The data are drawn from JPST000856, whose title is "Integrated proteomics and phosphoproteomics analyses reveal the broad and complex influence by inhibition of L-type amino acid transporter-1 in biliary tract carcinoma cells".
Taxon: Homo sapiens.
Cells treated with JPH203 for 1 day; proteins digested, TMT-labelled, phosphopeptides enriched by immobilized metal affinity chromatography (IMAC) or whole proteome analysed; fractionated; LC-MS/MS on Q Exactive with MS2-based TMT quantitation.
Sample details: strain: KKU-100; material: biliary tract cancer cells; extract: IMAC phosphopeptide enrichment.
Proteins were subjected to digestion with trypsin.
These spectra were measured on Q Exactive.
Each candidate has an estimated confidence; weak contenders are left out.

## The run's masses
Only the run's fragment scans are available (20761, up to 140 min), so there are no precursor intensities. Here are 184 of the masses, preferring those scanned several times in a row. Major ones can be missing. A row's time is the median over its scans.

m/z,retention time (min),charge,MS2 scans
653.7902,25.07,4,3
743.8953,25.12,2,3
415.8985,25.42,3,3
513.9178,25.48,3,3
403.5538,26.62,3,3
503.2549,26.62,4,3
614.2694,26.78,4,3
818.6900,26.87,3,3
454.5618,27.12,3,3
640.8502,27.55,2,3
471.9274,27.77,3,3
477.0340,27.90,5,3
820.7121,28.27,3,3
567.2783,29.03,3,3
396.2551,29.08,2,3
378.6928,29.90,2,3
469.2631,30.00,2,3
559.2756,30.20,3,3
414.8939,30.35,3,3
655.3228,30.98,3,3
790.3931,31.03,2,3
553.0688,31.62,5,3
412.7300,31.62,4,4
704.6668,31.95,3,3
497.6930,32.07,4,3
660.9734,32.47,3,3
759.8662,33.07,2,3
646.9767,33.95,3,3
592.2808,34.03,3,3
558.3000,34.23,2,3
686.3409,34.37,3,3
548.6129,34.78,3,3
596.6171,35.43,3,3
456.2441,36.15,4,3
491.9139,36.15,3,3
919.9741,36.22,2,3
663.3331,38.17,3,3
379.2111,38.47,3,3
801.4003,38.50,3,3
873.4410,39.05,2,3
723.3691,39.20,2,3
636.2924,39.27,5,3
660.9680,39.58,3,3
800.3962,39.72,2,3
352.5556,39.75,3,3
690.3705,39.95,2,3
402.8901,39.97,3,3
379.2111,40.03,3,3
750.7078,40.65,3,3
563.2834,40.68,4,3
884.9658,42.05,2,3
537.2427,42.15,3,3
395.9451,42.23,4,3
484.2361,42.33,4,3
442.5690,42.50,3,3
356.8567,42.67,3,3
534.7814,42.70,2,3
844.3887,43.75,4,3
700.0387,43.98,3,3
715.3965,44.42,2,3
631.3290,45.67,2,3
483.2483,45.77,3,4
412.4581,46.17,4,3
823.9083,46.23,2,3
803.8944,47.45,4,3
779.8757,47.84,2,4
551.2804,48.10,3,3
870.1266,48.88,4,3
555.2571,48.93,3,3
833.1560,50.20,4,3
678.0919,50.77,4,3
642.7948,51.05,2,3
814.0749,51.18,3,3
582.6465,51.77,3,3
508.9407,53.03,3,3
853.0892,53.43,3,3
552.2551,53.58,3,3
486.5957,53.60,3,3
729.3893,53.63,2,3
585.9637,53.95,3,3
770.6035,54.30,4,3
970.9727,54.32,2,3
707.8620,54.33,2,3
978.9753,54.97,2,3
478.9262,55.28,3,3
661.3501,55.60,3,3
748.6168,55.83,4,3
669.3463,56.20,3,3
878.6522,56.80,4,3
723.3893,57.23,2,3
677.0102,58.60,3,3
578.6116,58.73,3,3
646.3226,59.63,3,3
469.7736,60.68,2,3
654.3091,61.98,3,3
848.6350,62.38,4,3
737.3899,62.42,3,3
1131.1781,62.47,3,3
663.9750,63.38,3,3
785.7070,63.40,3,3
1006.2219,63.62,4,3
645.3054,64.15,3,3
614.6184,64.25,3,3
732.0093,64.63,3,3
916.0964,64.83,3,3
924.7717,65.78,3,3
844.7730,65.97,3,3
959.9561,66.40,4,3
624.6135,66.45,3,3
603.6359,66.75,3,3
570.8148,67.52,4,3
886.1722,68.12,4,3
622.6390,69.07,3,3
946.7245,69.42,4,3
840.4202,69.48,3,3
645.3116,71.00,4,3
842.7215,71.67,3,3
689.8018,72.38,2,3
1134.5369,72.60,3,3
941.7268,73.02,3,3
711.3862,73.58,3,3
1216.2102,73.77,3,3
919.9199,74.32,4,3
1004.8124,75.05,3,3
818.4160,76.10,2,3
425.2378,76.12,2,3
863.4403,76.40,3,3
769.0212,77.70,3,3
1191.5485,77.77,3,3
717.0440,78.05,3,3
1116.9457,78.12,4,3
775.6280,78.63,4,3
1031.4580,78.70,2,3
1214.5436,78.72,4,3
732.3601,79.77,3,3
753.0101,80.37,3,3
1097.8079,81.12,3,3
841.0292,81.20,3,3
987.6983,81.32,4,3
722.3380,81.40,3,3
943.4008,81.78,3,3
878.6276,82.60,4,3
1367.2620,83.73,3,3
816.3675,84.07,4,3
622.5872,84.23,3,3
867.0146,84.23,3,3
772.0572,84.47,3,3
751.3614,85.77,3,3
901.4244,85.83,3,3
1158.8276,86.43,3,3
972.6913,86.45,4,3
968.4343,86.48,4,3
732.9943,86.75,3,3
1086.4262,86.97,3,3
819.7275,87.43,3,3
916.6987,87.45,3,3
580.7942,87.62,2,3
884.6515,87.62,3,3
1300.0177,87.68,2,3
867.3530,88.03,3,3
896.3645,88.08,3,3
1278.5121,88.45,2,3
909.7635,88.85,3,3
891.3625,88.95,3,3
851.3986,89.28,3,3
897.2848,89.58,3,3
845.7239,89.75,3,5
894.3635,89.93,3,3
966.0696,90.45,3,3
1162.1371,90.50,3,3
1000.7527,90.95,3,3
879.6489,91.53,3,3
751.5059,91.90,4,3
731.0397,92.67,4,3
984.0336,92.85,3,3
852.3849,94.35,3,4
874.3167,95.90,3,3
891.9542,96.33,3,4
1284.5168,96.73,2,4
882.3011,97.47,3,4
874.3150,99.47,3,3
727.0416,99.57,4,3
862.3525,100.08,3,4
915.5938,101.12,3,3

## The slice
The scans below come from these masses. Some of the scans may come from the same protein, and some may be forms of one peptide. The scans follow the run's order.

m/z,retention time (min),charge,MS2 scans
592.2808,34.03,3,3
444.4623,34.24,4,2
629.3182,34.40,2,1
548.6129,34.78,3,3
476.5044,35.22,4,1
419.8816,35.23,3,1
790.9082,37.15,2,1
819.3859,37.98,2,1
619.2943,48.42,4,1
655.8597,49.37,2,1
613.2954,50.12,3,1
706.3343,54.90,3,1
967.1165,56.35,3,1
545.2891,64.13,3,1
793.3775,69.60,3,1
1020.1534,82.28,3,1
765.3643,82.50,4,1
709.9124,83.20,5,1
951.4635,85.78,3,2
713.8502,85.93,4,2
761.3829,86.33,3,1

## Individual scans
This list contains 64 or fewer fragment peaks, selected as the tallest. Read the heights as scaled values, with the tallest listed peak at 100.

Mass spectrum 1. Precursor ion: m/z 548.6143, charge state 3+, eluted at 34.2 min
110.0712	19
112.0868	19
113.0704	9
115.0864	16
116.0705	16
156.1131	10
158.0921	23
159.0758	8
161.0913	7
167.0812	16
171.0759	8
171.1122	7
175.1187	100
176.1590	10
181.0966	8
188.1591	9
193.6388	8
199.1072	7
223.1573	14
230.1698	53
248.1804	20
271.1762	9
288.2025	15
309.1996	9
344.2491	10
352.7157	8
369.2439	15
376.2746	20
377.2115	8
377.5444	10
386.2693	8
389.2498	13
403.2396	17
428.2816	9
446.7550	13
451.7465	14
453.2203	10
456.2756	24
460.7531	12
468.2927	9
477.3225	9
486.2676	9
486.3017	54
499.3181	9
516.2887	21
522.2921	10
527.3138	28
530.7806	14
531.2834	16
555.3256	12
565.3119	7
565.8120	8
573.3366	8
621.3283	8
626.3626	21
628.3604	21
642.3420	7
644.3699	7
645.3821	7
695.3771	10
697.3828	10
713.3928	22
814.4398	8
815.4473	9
Ranking:
#1 [+229.1629]-RSATSTSAS[+79.9663]PTLR (likely, 70%)
#2 [+229.1629]-RSATSTS[+79.9663]ASPTLR (long shot, 25%)
From: Auxilin (DNAJC6, O75061)
Assignments (first sequence): 112.0868 [imm. R-NH3], 158.0921 [y1-NH3], 159.0758 [internal SA], 171.1122 [internal PT-CO], 175.1187 [y1], 181.0966 [internal PT-H2O], 193.6388 [b1++], 199.1072 [internal PT], 230.1698 [intact tag], 271.1762 [y2-NH3], 288.2025 [y2], 386.2693 [b1], 389.2498 [y3], 451.7465 [b7-H2O++], 456.2756 [b2-NH3], 460.7531 [b7++], 468.2927 [y4-H2O], 486.3017 [y4], 527.3138 [b3-NH3], 530.7806 [b9-H3PO4++], 531.2834 [b9-H3PO4++ M+1], 555.3256 [y5-H3PO4], 626.3626 [y6-H3PO4], 628.3604 [b4-NH3], 645.3821 [b4], 713.3928 [y7-H3PO4], 814.4398 [y8-H3PO4]

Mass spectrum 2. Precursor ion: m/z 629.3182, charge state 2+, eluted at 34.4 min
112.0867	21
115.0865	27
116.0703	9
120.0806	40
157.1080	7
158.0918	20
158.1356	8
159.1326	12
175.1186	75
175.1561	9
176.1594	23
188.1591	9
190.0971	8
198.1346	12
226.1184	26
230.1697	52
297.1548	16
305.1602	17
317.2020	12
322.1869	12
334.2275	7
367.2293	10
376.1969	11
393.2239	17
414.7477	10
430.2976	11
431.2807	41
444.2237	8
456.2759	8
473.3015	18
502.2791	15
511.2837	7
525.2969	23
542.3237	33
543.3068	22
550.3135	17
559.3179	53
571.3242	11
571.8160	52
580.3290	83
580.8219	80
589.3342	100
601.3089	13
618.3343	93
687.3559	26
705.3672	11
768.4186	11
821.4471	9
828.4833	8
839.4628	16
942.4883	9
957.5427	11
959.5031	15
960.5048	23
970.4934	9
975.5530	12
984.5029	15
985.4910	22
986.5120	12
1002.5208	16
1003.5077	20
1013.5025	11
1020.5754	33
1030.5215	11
Ranking:
#1 [+229.1629]-SRS[+79.9663]PQAFR (near certain, 99%)
From: E3 ubiquitin-protein ligase RBBP6 (RBBP6, Q7Z6E9)
Assignments: 112.0867 [imm. R-NH3], 120.0806 [imm. F], 157.1080 [y1-H2O], 158.0918 [y1-NH3], 175.1186 [y1], 230.1697 [intact tag], 297.1548 [internal PQA], 305.1602 [y2-NH3], 317.2020 [b1], 322.1869 [y2], 376.1969 [y3-NH3], 393.2239 [y3], 444.2237 [internal PQAF], 456.2759 [b2-NH3], 473.3015 [b2], 542.3237 [b3-H3PO4], 580.3290 [p-H3PO4++], 601.3089 [y5-NH3], 618.3343 [y5], 687.3559 [y6-H3PO4]

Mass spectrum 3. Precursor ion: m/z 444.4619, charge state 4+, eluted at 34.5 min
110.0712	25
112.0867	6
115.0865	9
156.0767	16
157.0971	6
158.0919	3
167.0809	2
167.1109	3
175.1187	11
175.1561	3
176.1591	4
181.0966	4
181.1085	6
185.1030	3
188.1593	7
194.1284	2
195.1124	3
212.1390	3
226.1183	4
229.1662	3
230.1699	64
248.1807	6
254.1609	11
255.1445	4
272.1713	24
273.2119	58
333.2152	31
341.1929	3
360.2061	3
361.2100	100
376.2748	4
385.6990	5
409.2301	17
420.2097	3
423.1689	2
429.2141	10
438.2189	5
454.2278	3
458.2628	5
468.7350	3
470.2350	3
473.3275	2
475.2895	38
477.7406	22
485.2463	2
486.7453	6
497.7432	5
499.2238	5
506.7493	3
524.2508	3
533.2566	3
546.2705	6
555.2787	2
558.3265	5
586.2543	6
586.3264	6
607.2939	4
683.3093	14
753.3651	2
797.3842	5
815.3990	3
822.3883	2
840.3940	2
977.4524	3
Ranking:
#1 [+229.1629]-MPQPSSGRES[+79.9663]PRH (very likely, 90%)
#2 [+229.1629]-MPQPSS[+79.9663]GRESPRH (long shot, 10%)
From: Isoform 2 of NADH dehydrogenase [ubiquinone] flavoprotein 3, mitochondrial (NDUFV3, P56181-2) (or a close relative)
Assignments (first sequence): 110.0712 [imm. H], 112.0867 [imm. R-NH3], 156.0767 [y1], 230.1699 [intact tag], 333.2152 [a1], 361.2100 [b1], 409.2301 [y3], 454.2278 [y8-H3PO4++], 458.2628 [b2], 485.2463 [internal PSSGR], 497.7432 [y9-H3PO4++], 546.2705 [y10-H3PO4++], 558.3265 [a3], 586.2543 [y10-H2O++], 586.3264 [b3], 607.2939 [y5-H3PO4]

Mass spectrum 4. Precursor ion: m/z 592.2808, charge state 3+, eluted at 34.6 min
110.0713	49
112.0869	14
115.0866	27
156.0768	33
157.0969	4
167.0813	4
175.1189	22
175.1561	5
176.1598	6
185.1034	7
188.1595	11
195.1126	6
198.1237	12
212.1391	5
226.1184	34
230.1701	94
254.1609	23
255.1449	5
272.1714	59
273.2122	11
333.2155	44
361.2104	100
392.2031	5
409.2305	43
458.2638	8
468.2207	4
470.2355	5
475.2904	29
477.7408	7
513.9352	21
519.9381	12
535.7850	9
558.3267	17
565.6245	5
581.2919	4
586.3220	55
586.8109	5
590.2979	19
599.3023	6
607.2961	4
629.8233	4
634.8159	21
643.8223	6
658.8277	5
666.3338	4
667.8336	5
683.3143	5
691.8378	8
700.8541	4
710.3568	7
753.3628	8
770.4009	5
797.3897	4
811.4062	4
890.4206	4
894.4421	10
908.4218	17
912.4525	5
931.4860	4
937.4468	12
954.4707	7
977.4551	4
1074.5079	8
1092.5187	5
Same neutral mass as scan 3, in a different charge state and at about the same time. The peaks in common include that scan's b1, b2, b3, y1 and y3.
Ranking:
#1 [+229.1629]-MPQPSSGRES[+79.9663]PRH (near certain, 99%)
From: Isoform 2 of NADH dehydrogenase [ubiquinone] flavoprotein 3, mitochondrial (NDUFV3, P56181-2) (or a close relative)
Assignments: 110.0713 [imm. H], 112.0869 [imm. R-NH3], 156.0768 [y1], 230.1701 [intact tag], 333.2155 [a1], 361.2104 [b1], 392.2031 [y3-NH3], 409.2305 [y3], 458.2638 [b2], 535.7850 [b8++], 558.3267 [a3], 586.3220 [b3], 607.2961 [y5-H3PO4], 634.8159 [b10-H3PO4++], 658.8277 [y12-H3PO4++], 770.4009 [b5]

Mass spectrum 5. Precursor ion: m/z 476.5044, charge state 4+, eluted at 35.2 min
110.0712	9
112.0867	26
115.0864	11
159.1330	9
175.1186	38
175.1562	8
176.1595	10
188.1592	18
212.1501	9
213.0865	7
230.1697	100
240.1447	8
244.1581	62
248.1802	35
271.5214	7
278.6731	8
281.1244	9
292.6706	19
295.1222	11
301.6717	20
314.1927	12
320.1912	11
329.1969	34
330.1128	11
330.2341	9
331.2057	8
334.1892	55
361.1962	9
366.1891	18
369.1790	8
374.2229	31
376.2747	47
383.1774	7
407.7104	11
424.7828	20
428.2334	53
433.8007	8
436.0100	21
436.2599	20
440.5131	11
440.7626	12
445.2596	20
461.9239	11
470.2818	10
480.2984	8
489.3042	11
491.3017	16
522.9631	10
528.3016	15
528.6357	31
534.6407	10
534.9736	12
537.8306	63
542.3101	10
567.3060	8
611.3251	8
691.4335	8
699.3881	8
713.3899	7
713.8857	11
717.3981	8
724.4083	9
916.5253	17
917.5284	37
Ranking:
#1 [+229.1629]-M[+15.9949]DRT[+79.9663]PEK[+229.1629]DK[+229.1629] (near certain, 99%)
From: E3 ubiquitin-protein ligase RBBP6 (RBBP6, Q7Z6E9)
Assignments: 112.0867 [imm. R-NH3], 230.1697 [intact tag], 366.1891 [b4-H3PO4++], 376.2747 [y1], 424.7828 [y3++], 428.2334 [b2-CH4SO], 480.2984 [y4-H2O++], 489.3042 [y4++], 491.3017 [y2], 537.8306 [y5++]

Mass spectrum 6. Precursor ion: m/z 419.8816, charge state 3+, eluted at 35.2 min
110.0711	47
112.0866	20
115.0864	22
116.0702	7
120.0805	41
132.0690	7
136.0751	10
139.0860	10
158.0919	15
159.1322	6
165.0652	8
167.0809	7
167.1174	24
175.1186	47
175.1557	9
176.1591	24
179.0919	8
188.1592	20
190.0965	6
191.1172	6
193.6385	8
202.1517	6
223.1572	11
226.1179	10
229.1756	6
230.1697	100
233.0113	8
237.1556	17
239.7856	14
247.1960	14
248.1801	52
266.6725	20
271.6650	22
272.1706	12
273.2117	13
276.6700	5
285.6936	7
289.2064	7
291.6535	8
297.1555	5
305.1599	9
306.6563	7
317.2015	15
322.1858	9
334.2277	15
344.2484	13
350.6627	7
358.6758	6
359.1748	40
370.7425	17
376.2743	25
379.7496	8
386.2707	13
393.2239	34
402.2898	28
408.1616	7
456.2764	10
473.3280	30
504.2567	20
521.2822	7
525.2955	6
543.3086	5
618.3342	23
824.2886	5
Same neutral mass as scan 2, in a different charge state. Recurring here: that scan's b1, y1, y2, y3 and y5.
Ranking:
#1 [+229.1629]-SRS[+79.9663]PQAFR (near certain, 99%)
From: E3 ubiquitin-protein ligase RBBP6 (RBBP6, Q7Z6E9)
Assignments: 112.0866 [imm. R-NH3], 120.0805 [imm. F], 158.0919 [y1-NH3], 175.1186 [y1], 230.1697 [intact tag], 237.1556 [b2++], 271.6650 [b3-H3PO4++], 289.2064 [a1], 297.1555 [internal PQA], 305.1599 [y2-NH3], 317.2015 [b1], 322.1858 [y2], 393.2239 [y3], 456.2764 [b2-NH3], 504.2567 [y4-NH3], 521.2822 [y4], 618.3342 [y5]

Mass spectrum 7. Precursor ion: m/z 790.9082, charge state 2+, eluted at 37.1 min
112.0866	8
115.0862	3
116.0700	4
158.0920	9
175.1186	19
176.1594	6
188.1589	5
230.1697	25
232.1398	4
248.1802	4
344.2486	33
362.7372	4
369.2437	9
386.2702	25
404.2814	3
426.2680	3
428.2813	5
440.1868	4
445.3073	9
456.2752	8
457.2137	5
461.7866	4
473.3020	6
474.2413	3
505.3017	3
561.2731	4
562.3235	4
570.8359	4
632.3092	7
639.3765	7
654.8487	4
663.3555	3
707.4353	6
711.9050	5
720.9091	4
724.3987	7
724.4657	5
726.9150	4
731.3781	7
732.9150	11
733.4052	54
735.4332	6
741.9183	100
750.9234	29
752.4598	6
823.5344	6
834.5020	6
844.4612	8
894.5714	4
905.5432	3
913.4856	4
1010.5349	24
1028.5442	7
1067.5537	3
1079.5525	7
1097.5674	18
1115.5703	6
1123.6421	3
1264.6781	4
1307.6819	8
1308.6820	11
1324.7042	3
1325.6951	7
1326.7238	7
Ranking:
#1 [+229.1629]-RSPS[+79.9663]IVASNQGR (near certain, 98%)
From: Actin filament-associated protein 1-like 1 (AFAP1L1, Q8TED9)
Assignments: 112.0866 [imm. R-NH3], 158.0920 [y1-NH3], 175.1186 [y1], 230.1697 [intact tag], 232.1398 [y2], 386.2702 [b1], 426.2680 [b6-H3PO4++], 445.3073 [a2], 456.2752 [b2-NH3], 457.2137 [y4-NH3], 461.7866 [b7-H3PO4++], 473.3020 [b2], 474.2413 [y4], 505.3017 [b8-H3PO4++], 561.2731 [y5], 562.3235 [b9-H3PO4++], 632.3092 [y6], 639.3765 [b4-H3PO4], 731.3781 [y7], 741.9183 [p-H3PO4++], 752.4598 [b5-H3PO4], 844.4612 [y8], 913.4856 [y9-H3PO4], 1010.5349 [y10-H3PO4], 1097.5674 [y11-H3PO4], 1123.6421 [b9-H3PO4]

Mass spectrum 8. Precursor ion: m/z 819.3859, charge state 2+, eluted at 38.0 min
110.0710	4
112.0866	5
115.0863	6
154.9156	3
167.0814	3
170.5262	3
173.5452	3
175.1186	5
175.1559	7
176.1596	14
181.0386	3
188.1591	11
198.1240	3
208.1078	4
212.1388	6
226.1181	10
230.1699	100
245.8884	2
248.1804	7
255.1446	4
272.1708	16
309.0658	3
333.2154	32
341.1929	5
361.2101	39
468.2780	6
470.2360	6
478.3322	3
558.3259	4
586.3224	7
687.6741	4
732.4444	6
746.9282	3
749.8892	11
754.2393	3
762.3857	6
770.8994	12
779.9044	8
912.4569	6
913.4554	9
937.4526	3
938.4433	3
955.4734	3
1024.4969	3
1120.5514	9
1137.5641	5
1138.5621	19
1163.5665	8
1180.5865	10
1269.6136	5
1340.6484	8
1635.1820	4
Compared with scan 3, this peptide measures about 137.06 Da lighter. Shared peaks include that scan's b1 and b3. Shifted by that mass: that scan's y3 to 272.1708 (y2 here).
Ranking:
#1 [+229.1629]-MPQPSSGRES[+79.9663]PR (very likely, 95%)
From: Isoform 2 of NADH dehydrogenase [ubiquinone] flavoprotein 3, mitochondrial (NDUFV3, P56181-2) (or a close relative)
Assignments: 112.0866 [imm. R-NH3], 175.1186 [y1], 230.1699 [intact tag], 255.1446 [y2-NH3], 272.1708 [y2], 333.2154 [a1], 341.1929 [y3-H3PO4], 361.2101 [b1], 470.2360 [y4-H3PO4], 558.3259 [a3], 586.3224 [b3]

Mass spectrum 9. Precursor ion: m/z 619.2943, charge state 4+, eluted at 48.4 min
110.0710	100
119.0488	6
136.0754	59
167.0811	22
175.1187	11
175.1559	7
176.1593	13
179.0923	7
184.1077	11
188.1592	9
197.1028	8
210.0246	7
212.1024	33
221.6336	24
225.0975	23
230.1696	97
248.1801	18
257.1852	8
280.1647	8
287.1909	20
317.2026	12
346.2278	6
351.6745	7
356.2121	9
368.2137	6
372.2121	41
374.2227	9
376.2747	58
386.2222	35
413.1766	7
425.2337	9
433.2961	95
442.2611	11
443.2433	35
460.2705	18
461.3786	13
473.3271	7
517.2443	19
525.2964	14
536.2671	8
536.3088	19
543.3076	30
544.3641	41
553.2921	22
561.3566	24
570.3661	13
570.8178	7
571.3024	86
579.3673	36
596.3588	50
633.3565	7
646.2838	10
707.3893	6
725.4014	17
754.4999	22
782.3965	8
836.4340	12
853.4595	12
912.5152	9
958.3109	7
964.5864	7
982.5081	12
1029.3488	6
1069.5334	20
Ranking:
#1 [+229.1629]-GSS[+79.9663]QPNLSTSHSEQEYGK[+229.1629] (very likely, 90%)
#2 [+229.1629]-GS[+79.9663]SQPNLSTSHSEQEYGK[+229.1629] (long shot, 5%)
From: Isoform 2 of Epsin-2 (EPN2, O95208-2) (or a close relative)
Assignments (first sequence): 110.0710 [imm. H], 136.0754 [imm. Y], 184.1077 [internal PN-CO], 197.1028 [internal SH-CO], 212.1024 [internal PN], 225.0975 [internal SH], 230.1696 [intact tag], 287.1909 [b1], 346.2278 [a2], 356.2121 [b2-H2O], 374.2227 [b2], 376.2747 [y1], 413.1766 [internal STSH], 433.2961 [y2], 443.2433 [b3-H3PO4], 571.3024 [b4-H3PO4], 596.3588 [y3], 707.3893 [y4-H2O], 725.4014 [y4], 782.3965 [b6-H3PO4], 836.4340 [y5-NH3], 853.4595 [y5], 982.5081 [y6], 1069.5334 [y7]

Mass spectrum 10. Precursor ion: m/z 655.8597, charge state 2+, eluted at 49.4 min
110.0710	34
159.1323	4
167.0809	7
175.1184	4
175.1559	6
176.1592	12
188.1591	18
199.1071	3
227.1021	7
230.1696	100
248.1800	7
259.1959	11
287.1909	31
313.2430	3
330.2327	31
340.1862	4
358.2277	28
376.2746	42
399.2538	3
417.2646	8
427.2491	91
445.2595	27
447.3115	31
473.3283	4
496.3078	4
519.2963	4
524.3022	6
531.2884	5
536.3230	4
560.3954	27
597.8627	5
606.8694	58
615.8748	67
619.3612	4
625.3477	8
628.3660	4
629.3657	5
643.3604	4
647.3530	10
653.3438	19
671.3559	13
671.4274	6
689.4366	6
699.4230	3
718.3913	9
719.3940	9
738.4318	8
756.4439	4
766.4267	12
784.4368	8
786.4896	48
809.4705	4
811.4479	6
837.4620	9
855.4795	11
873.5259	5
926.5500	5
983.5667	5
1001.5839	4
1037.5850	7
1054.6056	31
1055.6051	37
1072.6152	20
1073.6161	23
Ranking:
#1 [+229.1629]-GAS[+79.9663]PELAK[+229.1629] (near certain, 99%)
From: Actin filament-associated protein 1-like 1 (AFAP1L1, Q8TED9)
Assignments: 199.1071 [internal PE-CO], 227.1021 [internal PE], 230.1696 [intact tag], 259.1959 [a1], 287.1909 [b1], 330.2327 [a2], 340.1862 [internal PEL], 358.2277 [b2], 376.2746 [y1], 427.2491 [b3-H3PO4], 447.3115 [y2], 524.3022 [b4-H3PO4], 560.3954 [y3], 606.8694 [p-H3PO4++], 653.3438 [b5-H3PO4], 671.4274 [y4-H2O], 689.4366 [y4], 766.4267 [b6-H3PO4], 786.4896 [y5], 837.4620 [b7-H3PO4], 926.5500 [y7-H3PO4]

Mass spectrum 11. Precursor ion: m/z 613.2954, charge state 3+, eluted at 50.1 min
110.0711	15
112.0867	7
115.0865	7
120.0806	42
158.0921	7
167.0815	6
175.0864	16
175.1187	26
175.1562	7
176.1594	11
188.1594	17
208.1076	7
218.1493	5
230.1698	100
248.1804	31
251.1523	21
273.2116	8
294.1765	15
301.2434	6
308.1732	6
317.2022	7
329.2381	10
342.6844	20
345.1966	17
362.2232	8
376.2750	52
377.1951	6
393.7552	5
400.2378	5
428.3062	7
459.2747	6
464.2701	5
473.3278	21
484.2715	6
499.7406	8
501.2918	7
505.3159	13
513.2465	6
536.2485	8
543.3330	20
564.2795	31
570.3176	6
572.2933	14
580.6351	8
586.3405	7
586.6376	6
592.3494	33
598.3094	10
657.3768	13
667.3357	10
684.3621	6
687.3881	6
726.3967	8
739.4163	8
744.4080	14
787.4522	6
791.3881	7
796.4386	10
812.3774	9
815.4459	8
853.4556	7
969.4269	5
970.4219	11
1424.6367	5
Ranking:
#1 [+229.1629]-VVDNSALGNS[+79.9663]PYHR (near certain, 99%)
From: Large ribosomal subunit protein uL14m (MRPL14, Q6P1L8)
Assignments: 110.0711 [imm. H], 112.0867 [imm. R-NH3], 158.0921 [y1-NH3], 175.1187 [y1], 230.1698 [intact tag], 301.2434 [a1], 329.2381 [b1], 428.3062 [b2], 543.3330 [b3], 572.2933 [y4], 580.6351 [p-H3PO4+++], 657.3768 [b4], 726.3967 [b5-H2O], 744.4080 [b5], 787.4522 [a6], 812.3774 [y7-H3PO4], 815.4459 [b6]

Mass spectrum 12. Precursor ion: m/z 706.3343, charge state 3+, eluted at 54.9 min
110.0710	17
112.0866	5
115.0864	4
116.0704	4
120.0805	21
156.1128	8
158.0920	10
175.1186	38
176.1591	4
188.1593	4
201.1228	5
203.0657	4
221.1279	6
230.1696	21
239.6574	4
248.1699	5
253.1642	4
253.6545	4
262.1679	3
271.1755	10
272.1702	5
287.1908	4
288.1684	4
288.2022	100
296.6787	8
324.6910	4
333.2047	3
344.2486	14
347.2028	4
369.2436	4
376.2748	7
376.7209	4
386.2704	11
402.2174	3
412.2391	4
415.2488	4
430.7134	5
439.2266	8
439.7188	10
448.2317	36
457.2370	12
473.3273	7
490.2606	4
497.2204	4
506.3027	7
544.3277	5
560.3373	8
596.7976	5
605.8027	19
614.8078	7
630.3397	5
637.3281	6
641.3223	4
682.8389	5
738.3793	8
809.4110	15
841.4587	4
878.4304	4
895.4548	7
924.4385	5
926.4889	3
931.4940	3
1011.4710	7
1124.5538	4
Ranking:
#1 [+229.1629]-RHS[+79.9663]TSDLSDATFSDIR (very likely, 90%)
#2 [+229.1629]-RHST[+79.9663]SDLSDATFSDIR (long shot, 5%)
From: Rho GTPase-activating protein 23 (ARHGAP23, Q9P227)
Assignments (first sequence): 110.0710 [imm. H], 112.0866 [imm. R-NH3], 120.0805 [imm. F], 158.0920 [y1-NH3], 175.1186 [y1], 201.1228 [internal LS], 203.0657 [internal SD], 230.1696 [intact tag], 253.1642 [b2-H2O++], 253.6545 [b2-NH3++], 262.1679 [b2++], 271.1755 [y2-NH3], 288.2022 [y2], 296.6787 [b3-H3PO4++], 347.2028 [b4-H3PO4++], 386.2704 [b1], 448.2317 [b6-H3PO4++], 490.2606 [y4], 497.2204 [b6++], 506.3027 [b2-NH3], 605.8027 [b9-H3PO4++], 637.3281 [y5], 641.3223 [b10-H3PO4++], 738.3793 [y6], 809.4110 [y7], 895.4548 [b6-H3PO4], 924.4385 [y8], 1011.4710 [y9], 1124.5538 [y10]

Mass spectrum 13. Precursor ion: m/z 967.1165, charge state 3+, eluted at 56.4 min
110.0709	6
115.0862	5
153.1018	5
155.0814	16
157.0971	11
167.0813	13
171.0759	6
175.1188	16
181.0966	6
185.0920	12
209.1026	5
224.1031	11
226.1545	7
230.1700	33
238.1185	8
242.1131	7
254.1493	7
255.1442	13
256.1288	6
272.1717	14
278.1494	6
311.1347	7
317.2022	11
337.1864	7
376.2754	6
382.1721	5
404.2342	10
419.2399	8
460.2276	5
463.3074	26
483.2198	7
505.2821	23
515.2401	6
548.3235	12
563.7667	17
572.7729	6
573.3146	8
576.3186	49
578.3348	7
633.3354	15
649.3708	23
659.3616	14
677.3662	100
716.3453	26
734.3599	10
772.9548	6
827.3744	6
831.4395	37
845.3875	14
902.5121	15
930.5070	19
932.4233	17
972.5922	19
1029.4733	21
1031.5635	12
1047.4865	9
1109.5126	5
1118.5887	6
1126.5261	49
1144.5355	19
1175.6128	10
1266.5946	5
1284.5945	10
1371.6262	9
Ranking:
#1 [+229.1629]-SSTATPGVTSGPSASGTPPSEGGGGS[+79.9663]FPR (likely, 65%)
#2 [+229.1629]-SSTATPGVTSGPSASGTPPS[+79.9663]EGGGGSFPR (long shot, 25%)
#3 [+229.1629]-SSTATPGVTSGPSASGT[+79.9663]PPSEGGGGSFPR (long shot, 10%)
From: Ral guanine nucleotide dissociation stimulator-like 2 (RGL2, O15211)
Assignments (first sequence): 155.0814 [internal PG], 157.0971 [internal GV], 167.0813 [internal PS-H2O], 175.1188 [y1], 185.0920 [internal PS], 224.1031 [internal SGP-H2O], 230.1700 [intact tag], 238.1185 [internal TPG-H2O], 242.1131 [internal SGP], 254.1493 [internal PGV], 255.1442 [y2-NH3], 256.1288 [internal TPG], 272.1717 [y2], 317.2022 [b1], 404.2342 [b2], 419.2399 [y3], 505.2821 [b3], 515.2401 [y11-H3PO4++], 548.3235 [a4], 563.7667 [y12-H3PO4++], 576.3186 [b4], 649.3708 [a5], 659.3616 [b5-H2O], 677.3662 [b5], 716.3453 [y8-H3PO4], 831.4395 [b7], 845.3875 [y9-H3PO4], 902.5121 [a8], 930.5070 [b8], 932.4233 [y10-H3PO4], 1029.4733 [y11-H3PO4], 1031.5635 [b9], 1118.5887 [b10], 1126.5261 [y12-H3PO4], 1175.6128 [b11], 1284.5945 [y14-H3PO4], 1371.6262 [y15-H3PO4]

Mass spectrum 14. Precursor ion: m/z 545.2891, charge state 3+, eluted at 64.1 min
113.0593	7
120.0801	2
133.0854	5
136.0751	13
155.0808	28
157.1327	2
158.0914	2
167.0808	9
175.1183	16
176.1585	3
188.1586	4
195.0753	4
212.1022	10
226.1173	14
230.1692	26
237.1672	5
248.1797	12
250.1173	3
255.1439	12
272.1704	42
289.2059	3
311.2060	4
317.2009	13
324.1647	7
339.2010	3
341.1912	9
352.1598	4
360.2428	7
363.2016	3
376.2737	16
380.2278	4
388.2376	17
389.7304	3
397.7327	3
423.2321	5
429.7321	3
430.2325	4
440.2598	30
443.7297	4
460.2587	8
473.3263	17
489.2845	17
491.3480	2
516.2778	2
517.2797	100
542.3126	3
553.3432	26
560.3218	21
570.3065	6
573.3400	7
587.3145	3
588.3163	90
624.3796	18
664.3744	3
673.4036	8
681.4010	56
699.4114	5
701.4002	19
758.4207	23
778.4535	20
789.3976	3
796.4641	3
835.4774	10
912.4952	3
Ranking:
#1 [+229.1629]-SAEALGPGALVS[+79.9663]PR (near certain, 99%)
From: Rho GTPase-activating protein 23 (ARHGAP23, Q9P227)
Assignments: 155.0808 [internal GP], 158.0914 [y1-NH3], 175.1183 [y1], 212.1022 [internal GPG], 226.1173 [internal PGA], 230.1692 [intact tag], 255.1439 [y2-NH3], 272.1704 [y2], 289.2059 [a1], 317.2009 [b1], 339.2010 [internal ALGP], 341.1912 [y3-H3PO4], 360.2428 [a2], 388.2376 [b2], 389.7304 [y8-H3PO4++], 440.2598 [y4-H3PO4], 489.2845 [a3], 517.2797 [b3], 553.3432 [y5-H3PO4], 560.3218 [a4], 570.3065 [b4-H2O], 588.3163 [b4], 624.3796 [y6-H3PO4], 673.4036 [a5], 681.4010 [y7-H3PO4], 701.4002 [b5], 758.4207 [b6], 778.4535 [y8-H3PO4], 835.4774 [y9-H3PO4], 912.4952 [b8]

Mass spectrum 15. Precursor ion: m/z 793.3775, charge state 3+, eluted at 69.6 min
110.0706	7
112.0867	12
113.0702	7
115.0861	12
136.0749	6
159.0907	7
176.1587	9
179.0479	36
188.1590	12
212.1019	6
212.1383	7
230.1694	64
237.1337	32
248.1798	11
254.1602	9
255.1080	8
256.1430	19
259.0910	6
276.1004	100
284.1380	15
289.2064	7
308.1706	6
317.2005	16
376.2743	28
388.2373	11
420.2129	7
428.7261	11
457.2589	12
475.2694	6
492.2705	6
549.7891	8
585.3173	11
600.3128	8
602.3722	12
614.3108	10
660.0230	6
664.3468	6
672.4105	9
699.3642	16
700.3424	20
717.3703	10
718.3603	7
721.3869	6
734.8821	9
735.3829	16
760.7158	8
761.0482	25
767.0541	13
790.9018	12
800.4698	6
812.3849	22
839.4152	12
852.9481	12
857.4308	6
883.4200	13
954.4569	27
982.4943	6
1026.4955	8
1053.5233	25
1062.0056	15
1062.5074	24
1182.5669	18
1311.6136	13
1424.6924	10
Ranking:
#1 [+229.1629]-SAS[+79.9663]QDRLEEVAAPRPWPC[+57.0215] (near certain, 99%)
From: Rho GTPase-activating protein 23 (ARHGAP23, Q9P227)
Assignments: 112.0867 [imm. R-NH3], 159.0907 [imm. W], 179.0479 [y1], 230.1694 [intact tag], 254.1602 [internal PR], 256.1430 [internal PW-CO], 259.0910 [internal EE], 276.1004 [y2], 284.1380 [internal PW], 289.2064 [a1], 317.2005 [b1], 388.2373 [b2], 428.7261 [b6-H3PO4++], 457.2589 [b3-H3PO4], 549.7891 [b8-H3PO4++], 585.3173 [b4-H3PO4], 614.3108 [b9-H3PO4++], 699.3642 [b11-H3PO4++], 700.3424 [b5-H3PO4], 734.8821 [b12-H3PO4++], 735.3829 [b12-H3PO4++ M+1], 760.7158 [p-H3PO4+++], 790.9018 [y13++], 812.3849 [y6], 839.4152 [y14-H2O++], 883.4200 [y7], 954.4569 [y8], 1053.5233 [y9], 1182.5669 [y10], 1311.6136 [y11], 1424.6924 [y12]

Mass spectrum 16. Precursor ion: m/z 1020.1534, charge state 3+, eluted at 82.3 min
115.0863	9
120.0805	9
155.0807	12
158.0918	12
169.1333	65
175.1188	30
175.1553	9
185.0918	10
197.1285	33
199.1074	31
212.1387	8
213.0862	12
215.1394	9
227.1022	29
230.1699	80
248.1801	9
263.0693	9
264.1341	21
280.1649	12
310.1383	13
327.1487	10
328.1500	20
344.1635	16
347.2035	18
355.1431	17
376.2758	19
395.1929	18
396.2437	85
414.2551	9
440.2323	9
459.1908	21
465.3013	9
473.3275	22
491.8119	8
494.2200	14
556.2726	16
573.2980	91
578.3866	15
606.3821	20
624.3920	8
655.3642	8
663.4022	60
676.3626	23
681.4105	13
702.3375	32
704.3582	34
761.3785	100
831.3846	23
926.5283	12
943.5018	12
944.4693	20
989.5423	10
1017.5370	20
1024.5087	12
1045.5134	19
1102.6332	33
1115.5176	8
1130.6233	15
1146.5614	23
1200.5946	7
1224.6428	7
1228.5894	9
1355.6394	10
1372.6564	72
Ranking:
#1 [+229.1629]-PS[+79.9663]PLGPPC[+57.0215]LPVM[+15.9949]DPETTLEEPETAR (near certain, 99%)
From: Zinc finger protein 446 (ZNF446, Q9NWS9)
Assignments: 155.0807 [internal GP], 158.0918 [y1-NH3], 169.1333 [internal PV-CO], 175.1188 [y1], 185.0918 [internal DP-CO], 197.1285 [internal PV], 199.1074 [internal PE-CO], 213.0862 [internal DP], 215.1394 [internal TL], 227.1022 [internal PE], 230.1699 [intact tag], 263.0693 [internal M[+15.9949]D], 310.1383 [internal PET-H2O], 328.1500 [internal PET], 344.1635 [internal PVM[+15.9949]], 347.2035 [y3], 355.1431 [internal PPC[+57.0215]], 396.2437 [b2-H3PO4], 459.1908 [internal PVM[+15.9949]D], 494.2200 [b2], 556.2726 [y5-NH3], 573.2980 [y5], 606.3821 [b4-H3PO4], 663.4022 [b5-H3PO4], 676.3626 [a4], 702.3375 [y6], 704.3582 [b4], 761.3785 [b5], 831.3846 [y7], 944.4693 [y8], 1017.5370 [b8-H3PO4], 1045.5134 [y9], 1115.5176 [b8], 1130.6233 [b9-H3PO4], 1146.5614 [y10], 1228.5894 [b9], 1355.6394 [y12-NH3], 1372.6564 [y12]

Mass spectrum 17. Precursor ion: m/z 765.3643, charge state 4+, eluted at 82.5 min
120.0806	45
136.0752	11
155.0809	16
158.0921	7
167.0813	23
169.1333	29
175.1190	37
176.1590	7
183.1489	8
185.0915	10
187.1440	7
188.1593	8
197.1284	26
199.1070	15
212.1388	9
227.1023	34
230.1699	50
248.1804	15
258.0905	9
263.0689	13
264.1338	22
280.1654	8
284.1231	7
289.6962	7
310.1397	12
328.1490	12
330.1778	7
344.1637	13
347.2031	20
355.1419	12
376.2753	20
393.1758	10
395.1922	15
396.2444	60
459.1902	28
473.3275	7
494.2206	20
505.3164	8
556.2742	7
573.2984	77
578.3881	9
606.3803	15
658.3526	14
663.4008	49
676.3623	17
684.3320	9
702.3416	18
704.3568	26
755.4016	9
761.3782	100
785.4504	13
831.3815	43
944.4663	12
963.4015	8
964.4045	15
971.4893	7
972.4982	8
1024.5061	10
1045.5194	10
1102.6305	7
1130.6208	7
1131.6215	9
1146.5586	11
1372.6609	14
The same neutral mass as scan 16, at another charge and at about the same time. The peaks in common include that scan's y3, y5, y6, y7, y8, y9, y10 and y12.
Ranking:
#1 [+229.1629]-PS[+79.9663]PLGPPC[+57.0215]LPVM[+15.9949]DPETTLEEPETAR (near certain, 99%)
From: Zinc finger protein 446 (ZNF446, Q9NWS9)
Assignments: 155.0809 [internal GP], 158.0921 [y1-NH3], 169.1333 [internal PV-CO], 175.1190 [y1], 197.1284 [internal PV], 199.1070 [internal PE-CO], 227.1023 [internal PE], 230.1699 [intact tag], 258.0905 [internal PC[+57.0215]], 263.0689 [internal M[+15.9949]D], 310.1397 [internal PET-H2O], 328.1490 [internal PET], 330.1778 [y3-NH3], 344.1637 [internal PVM[+15.9949]], 347.2031 [y3], 355.1419 [internal PPC[+57.0215]], 396.2444 [b2-H3PO4], 459.1902 [internal PVM[+15.9949]D], 494.2206 [b2], 556.2742 [y5-NH3], 573.2984 [y5], 606.3803 [b4-H3PO4], 663.4008 [b5-H3PO4], 676.3623 [a4], 684.3320 [y6-H2O], 702.3416 [y6], 704.3568 [b4], 761.3782 [b5], 831.3815 [y7], 944.4663 [y8], 1045.5194 [y9], 1130.6208 [b9-H3PO4], 1131.6215 [b9-H3PO4 M+1], 1146.5586 [y10], 1372.6609 [y12]

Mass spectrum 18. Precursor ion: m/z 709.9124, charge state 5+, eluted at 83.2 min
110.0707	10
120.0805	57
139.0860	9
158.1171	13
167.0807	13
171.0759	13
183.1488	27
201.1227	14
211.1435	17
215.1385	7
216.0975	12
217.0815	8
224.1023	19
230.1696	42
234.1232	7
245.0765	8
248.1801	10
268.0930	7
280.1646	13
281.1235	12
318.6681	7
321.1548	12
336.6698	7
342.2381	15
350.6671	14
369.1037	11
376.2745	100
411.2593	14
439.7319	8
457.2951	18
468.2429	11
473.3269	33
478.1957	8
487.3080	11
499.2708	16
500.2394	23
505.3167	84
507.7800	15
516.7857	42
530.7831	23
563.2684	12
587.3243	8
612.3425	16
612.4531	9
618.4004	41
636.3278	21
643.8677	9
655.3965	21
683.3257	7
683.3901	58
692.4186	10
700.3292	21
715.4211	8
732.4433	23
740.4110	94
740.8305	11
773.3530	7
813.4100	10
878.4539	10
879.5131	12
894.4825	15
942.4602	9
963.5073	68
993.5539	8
Ranking:
#1 [+229.1629]-M[+15.9949]ADHLEGLS[+79.9663]S[+79.9663]DDEETSTDITNFNLEK[+229.1629] (long shot, 10%)
#2 [+229.1629]-M[+15.9949]ADHLEGLSS[+79.9663]DDEETS[+79.9663]TDITNFNLEK[+229.1629] (long shot, 10%)
#3 [+229.1629]-M[+15.9949]ADHLEGLS[+79.9663]SDDEETS[+79.9663]TDITNFNLEK[+229.1629] (long shot, 10%)
#4 [+229.1629]-M[+15.9949]ADHLEGLSS[+79.9663]DDEET[+79.9663]STDITNFNLEK[+229.1629] (long shot, 5%)
From: PAX3- and PAX7-binding protein 1 (PAXBP1, Q9Y5B6), if the peptide is right
Assignments (first sequence): 110.0707 [imm. H], 120.0805 [imm. F], 230.1696 [intact tag], 350.6671 [b4++], 376.2745 [y1], 487.3080 [y2-H2O], 499.2708 [b3-CH4SO], 500.2394 [b7++], 505.3167 [y2], 563.2684 [b3], 618.4004 [y3], 636.3278 [b4-CH4SO], 700.3292 [b4], 715.4211 [y4-NH3], 732.4433 [y4], 813.4100 [b5], 878.4539 [b6-CH4SO], 879.5131 [y5], 942.4602 [b6], 993.5539 [y6]

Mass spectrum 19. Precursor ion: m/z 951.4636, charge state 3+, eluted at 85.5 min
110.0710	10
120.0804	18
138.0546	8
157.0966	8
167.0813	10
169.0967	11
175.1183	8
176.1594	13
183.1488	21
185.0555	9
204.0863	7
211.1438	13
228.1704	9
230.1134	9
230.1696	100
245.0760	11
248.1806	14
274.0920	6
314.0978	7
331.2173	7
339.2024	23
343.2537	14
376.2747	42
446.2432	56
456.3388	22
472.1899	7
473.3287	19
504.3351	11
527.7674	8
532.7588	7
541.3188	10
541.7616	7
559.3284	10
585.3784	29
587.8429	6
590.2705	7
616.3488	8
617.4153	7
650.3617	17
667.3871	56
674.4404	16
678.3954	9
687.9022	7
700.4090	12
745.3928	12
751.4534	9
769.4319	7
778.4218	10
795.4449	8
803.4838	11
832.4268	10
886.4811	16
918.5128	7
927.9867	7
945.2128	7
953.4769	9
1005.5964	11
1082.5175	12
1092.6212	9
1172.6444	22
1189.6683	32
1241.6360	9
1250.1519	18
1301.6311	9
Ranking:
#1 [+229.1629]-TDLGEST[+79.9663]ASLDS[+79.9663]IVRDEGIQK[+229.1629] (toss-up, 55%)
#2 [+229.1629]-TDLGESTAS[+79.9663]LDS[+79.9663]IVRDEGIQK[+229.1629] (long shot, 35%)
From: Cadherin EGF LAG seven-pass G-type receptor 1 (CELSR1, Q9NYQ6)
Assignments (first sequence): 230.1696 [intact tag], 331.2173 [b1], 376.2747 [y1], 446.2432 [b2], 504.3351 [y2], 541.3188 [b3-H2O], 559.3284 [b3], 616.3488 [b4], 617.4153 [y3], 674.4404 [y4], 678.3954 [y10-H3PO4++], 745.3928 [b5], 803.4838 [y5], 832.4268 [b6], 918.5128 [y6], 1301.6311 [b11-H3PO4]

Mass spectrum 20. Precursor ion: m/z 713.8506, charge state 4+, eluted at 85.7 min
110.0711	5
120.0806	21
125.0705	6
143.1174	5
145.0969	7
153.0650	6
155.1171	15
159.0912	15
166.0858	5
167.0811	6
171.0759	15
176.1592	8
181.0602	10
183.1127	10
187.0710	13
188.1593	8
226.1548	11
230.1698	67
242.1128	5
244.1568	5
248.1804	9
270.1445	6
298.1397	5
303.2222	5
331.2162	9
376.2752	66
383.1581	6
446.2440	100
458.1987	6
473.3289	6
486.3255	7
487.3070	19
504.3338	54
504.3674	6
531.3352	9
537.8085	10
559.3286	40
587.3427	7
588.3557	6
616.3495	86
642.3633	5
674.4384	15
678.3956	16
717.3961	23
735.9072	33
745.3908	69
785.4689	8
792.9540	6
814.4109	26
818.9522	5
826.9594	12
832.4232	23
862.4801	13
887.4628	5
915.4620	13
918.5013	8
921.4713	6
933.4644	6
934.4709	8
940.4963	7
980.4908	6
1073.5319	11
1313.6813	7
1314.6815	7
Ranking:
#1 [+229.1629]-TDLGESTAS[+79.9663]LDS[+79.9663]IVRDEGIQK[+229.1629] (very likely, 95%)
From: Cadherin EGF LAG seven-pass G-type receptor 1 (CELSR1, Q9NYQ6)
Assignments: 187.0710 [internal GE], 230.1698 [intact tag], 244.1568 [y2-NH3++], 303.2222 [a1], 331.2162 [b1], 376.2752 [y1], 446.2440 [b2], 458.1987 [internal RDEG], 486.3255 [y2-H2O], 487.3070 [y2-NH3], 504.3338 [y2], 531.3352 [a3], 537.8085 [y7++], 559.3286 [b3], 587.3427 [y8++], 588.3557 [a4], 616.3495 [b4], 674.4384 [y4], 678.3956 [y10-H3PO4++], 717.3961 [a5], 735.9072 [y11-H3PO4++], 745.3908 [b5], 785.4689 [y5-H2O], 814.4109 [b6-H2O], 832.4232 [b6], 915.4620 [b7-H2O], 918.5013 [y6], 933.4644 [b7], 1073.5319 [b9-H3PO4]

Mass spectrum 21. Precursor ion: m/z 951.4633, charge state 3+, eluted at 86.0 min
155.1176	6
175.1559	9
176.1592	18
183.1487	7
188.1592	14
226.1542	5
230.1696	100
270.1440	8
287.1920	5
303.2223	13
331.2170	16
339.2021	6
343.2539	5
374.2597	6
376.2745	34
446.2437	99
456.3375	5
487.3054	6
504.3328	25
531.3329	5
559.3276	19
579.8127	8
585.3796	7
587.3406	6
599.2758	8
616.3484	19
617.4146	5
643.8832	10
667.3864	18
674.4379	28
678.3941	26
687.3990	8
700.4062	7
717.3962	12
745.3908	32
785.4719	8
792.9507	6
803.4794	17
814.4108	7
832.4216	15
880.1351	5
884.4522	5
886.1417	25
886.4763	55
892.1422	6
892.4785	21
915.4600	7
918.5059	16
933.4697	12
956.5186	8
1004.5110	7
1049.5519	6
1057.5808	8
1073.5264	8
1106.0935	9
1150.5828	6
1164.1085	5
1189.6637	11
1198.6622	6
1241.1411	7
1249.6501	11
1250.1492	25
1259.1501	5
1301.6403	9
Same neutral mass as scan 20, at another charge and at about the same time. The peaks in common include scan 20's b5, b6, b7, y1, y2, y4, y6 and y8++.
Ranking:
#1 [+229.1629]-TDLGESTAS[+79.9663]LDS[+79.9663]IVRDEGIQK[+229.1629] (near certain, 99%)
From: Cadherin EGF LAG seven-pass G-type receptor 1 (CELSR1, Q9NYQ6)
Assignments: 230.1696 [intact tag], 303.2223 [a1], 331.2170 [b1], 376.2745 [y1], 446.2437 [b2], 487.3054 [y2-NH3], 504.3328 [y2], 531.3329 [a3], 559.3276 [b3], 587.3406 [y8++], 616.3484 [b4], 617.4146 [y3], 643.8832 [y9++], 674.4379 [y4], 678.3941 [y10-H3PO4++], 717.3962 [a5], 745.3908 [b5], 785.4719 [y5-H2O], 803.4794 [y5], 814.4108 [b6-H2O], 832.4216 [b6], 915.4600 [b7-H2O], 918.5059 [y6], 933.4697 [b7], 1004.5110 [b8], 1057.5808 [y7-NH3], 1073.5264 [b9-H3PO4], 1301.6403 [b11-H3PO4]

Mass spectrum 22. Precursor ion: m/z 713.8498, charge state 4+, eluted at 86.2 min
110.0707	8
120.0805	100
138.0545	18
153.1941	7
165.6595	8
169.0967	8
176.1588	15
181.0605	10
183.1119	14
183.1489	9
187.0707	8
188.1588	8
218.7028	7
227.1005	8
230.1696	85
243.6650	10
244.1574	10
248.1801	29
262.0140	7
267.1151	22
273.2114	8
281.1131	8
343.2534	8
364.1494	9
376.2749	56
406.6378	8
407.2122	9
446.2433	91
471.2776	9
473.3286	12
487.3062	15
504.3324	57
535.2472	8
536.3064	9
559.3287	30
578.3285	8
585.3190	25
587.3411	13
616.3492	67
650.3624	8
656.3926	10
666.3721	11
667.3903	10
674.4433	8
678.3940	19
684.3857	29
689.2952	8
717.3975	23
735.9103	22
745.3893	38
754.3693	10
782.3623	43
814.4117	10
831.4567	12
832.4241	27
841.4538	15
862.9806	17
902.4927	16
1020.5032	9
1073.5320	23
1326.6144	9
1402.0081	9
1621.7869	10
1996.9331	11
Same neutral mass as scan 21, at another charge and at about the same time. Shared peaks include scan 21's b3, b4, b5, b6, y1, y2, y4 and y8++.
Ranking:
#1 [+229.1629]-TDLGESTAS[+79.9663]LDS[+79.9663]IVRDEGIQK[+229.1629] (likely, 70%)
#2 [+229.1629]-TDLGEST[+79.9663]ASLDS[+79.9663]IVRDEGIQK[+229.1629] (long shot, 25%)
From: Cadherin EGF LAG seven-pass G-type receptor 1 (CELSR1, Q9NYQ6)
Assignments (first sequence): 187.0707 [internal GE], 230.1696 [intact tag], 244.1574 [y2-NH3++], 376.2749 [y1], 446.2433 [b2], 487.3062 [y2-NH3], 504.3324 [y2], 559.3287 [b3], 587.3411 [y8++], 616.3492 [b4], 674.4433 [y4], 678.3940 [y10-H3PO4++], 717.3975 [a5], 735.9103 [y11-H3PO4++], 745.3893 [b5], 814.4117 [b6-H2O], 832.4241 [b6], 1073.5320 [b9-H3PO4]

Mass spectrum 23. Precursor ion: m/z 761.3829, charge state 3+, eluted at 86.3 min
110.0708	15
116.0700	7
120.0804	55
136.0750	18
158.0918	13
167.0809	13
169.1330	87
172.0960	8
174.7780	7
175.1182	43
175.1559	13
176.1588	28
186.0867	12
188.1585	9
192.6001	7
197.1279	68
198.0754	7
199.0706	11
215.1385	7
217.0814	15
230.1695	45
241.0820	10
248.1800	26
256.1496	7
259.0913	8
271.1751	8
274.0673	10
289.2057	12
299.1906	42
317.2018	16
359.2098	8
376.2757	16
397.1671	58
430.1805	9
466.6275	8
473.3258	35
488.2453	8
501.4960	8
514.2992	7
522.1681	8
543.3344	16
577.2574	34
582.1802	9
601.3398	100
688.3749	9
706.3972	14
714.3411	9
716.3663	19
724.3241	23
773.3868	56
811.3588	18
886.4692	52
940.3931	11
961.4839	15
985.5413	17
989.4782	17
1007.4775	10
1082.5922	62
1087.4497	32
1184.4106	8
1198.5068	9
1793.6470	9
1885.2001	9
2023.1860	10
Ranking:
#1 [+229.1629]-S[+79.9663]PTFSEELPVLGDGQQLR (near certain, 98%)
From: Spindle and centriole-associated protein 1 (SPICE1, Q8N0Z3)
Assignments: 120.0804 [imm. F], 158.0918 [y1-NH3], 169.1330 [internal PV-CO], 175.1182 [y1], 186.0867 [internal GQ], 197.1279 [internal PV], 199.0706 [internal SE-H2O], 217.0814 [internal SE], 230.1695 [intact tag], 241.0820 [internal EE-H2O], 259.0913 [internal EE], 271.1751 [y2-NH3], 397.1671 [b1], 577.2574 [b3-H2O], 601.3398 [y5], 716.3663 [y6], 724.3241 [b4-H2O], 773.3868 [y7], 811.3588 [b5-H2O], 886.4692 [y8], 940.3931 [b6-H2O], 985.5413 [y9], 989.4782 [b7-H3PO4], 1082.5922 [y10], 1087.4497 [b7]

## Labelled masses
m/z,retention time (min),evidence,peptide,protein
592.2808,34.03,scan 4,[+229.1629]-MPQPSSGRES[+79.9663]PRH,NDUFV3 (or a close relative)
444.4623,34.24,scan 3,[+229.1629]-MPQPSSGRES[+79.9663]PRH (site uncertain),NDUFV3 (or a close relative)
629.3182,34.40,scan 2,[+229.1629]-SRS[+79.9663]PQAFR,RBBP6
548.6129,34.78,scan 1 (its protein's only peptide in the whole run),[+229.1629]-RSATSTSAS[+79.9663]PTLR (site uncertain),DNAJC6 (rests on one peptide)
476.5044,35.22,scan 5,[+229.1629]-M[+15.9949]DRT[+79.9663]PEK[+229.1629]DK[+229.1629],RBBP6
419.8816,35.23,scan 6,[+229.1629]-SRS[+79.9663]PQAFR,RBBP6
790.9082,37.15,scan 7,[+229.1629]-RSPS[+79.9663]IVASNQGR,AFAP1L1
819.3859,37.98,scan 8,[+229.1629]-MPQPSSGRES[+79.9663]PR,NDUFV3 (or a close relative)
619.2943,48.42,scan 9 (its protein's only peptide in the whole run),[+229.1629]-GSS[+79.9663]QPNLSTSHSEQEYGK[+229.1629] (site uncertain),EPN2 (or a close relative) (rests on one peptide)
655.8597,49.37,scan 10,[+229.1629]-GAS[+79.9663]PELAK[+229.1629],AFAP1L1
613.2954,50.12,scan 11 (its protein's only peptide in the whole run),[+229.1629]-VVDNSALGNS[+79.9663]PYHR,MRPL14 (rests on one peptide)
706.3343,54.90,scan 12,[+229.1629]-RHS[+79.9663]TSDLSDATFSDIR (site uncertain),ARHGAP23
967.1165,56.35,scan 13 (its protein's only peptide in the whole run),[+229.1629]-SSTATPGVTSGPSASGTPPSEGGGGS[+79.9663]FPR (site uncertain),RGL2 (rests on one peptide)
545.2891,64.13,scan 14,[+229.1629]-SAEALGPGALVS[+79.9663]PR,ARHGAP23
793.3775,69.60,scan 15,[+229.1629]-SAS[+79.9663]QDRLEEVAAPRPWPC[+57.0215],ARHGAP23
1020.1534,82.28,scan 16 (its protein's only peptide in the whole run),[+229.1629]-PS[+79.9663]PLGPPC[+57.0215]LPVM[+15.9949]DPETTLEEPETAR,ZNF446 (rests on one peptide)
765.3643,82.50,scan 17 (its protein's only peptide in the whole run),[+229.1629]-PS[+79.9663]PLGPPC[+57.0215]LPVM[+15.9949]DPETTLEEPETAR,ZNF446 (rests on one peptide)
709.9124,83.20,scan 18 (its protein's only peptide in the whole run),[+229.1629]-M[+15.9949]ADHLEGLS[+79.9663]S[+79.9663]DDEETSTDITNFNLEK[+229.1629] (only a guess),"PAXBP1, if the peptide is right (rests on one peptide)"
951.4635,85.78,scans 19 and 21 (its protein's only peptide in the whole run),[+229.1629]-TDLGESTAS[+79.9663]LDS[+79.9663]IVRDEGIQK[+229.1629],CELSR1 (rests on one peptide)
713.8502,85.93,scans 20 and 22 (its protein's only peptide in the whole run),[+229.1629]-TDLGESTAS[+79.9663]LDS[+79.9663]IVRDEGIQK[+229.1629],CELSR1 (rests on one peptide)
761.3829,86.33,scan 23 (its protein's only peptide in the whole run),[+229.1629]-S[+79.9663]PTFSEELPVLGDGQQLR,SPICE1 (rests on one peptide)

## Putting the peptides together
- Scans 2, 5 and 6: 2 peptides of E3 ubiquitin-protein ligase RBBP6 (RBBP6, Q7Z6E9). These scans cover residues 770-777 and 1191-1199 of its 1792 residues.
- Scans 3, 4 and 8: 2 peptides of Isoform 2 of NADH dehydrogenase [ubiquinone] flavoprotein 3, mitochondrial (NDUFV3, P56181-2). These scans cover residues 461-473 of its 473 residues. Each could also come from a close relative.
- Scans 7 and 10: 2 peptides of Actin filament-associated protein 1-like 1 (AFAP1L1, Q8TED9). These scans cover residues 96-103 and 744-755 of its 768 residues.
- Scans 12, 14 and 15: 3 peptides of Rho GTPase-activating protein 23 (ARHGAP23, Q9P227). These scans cover residues 314-331, 361-374 and 675-690 of its 1491 residues.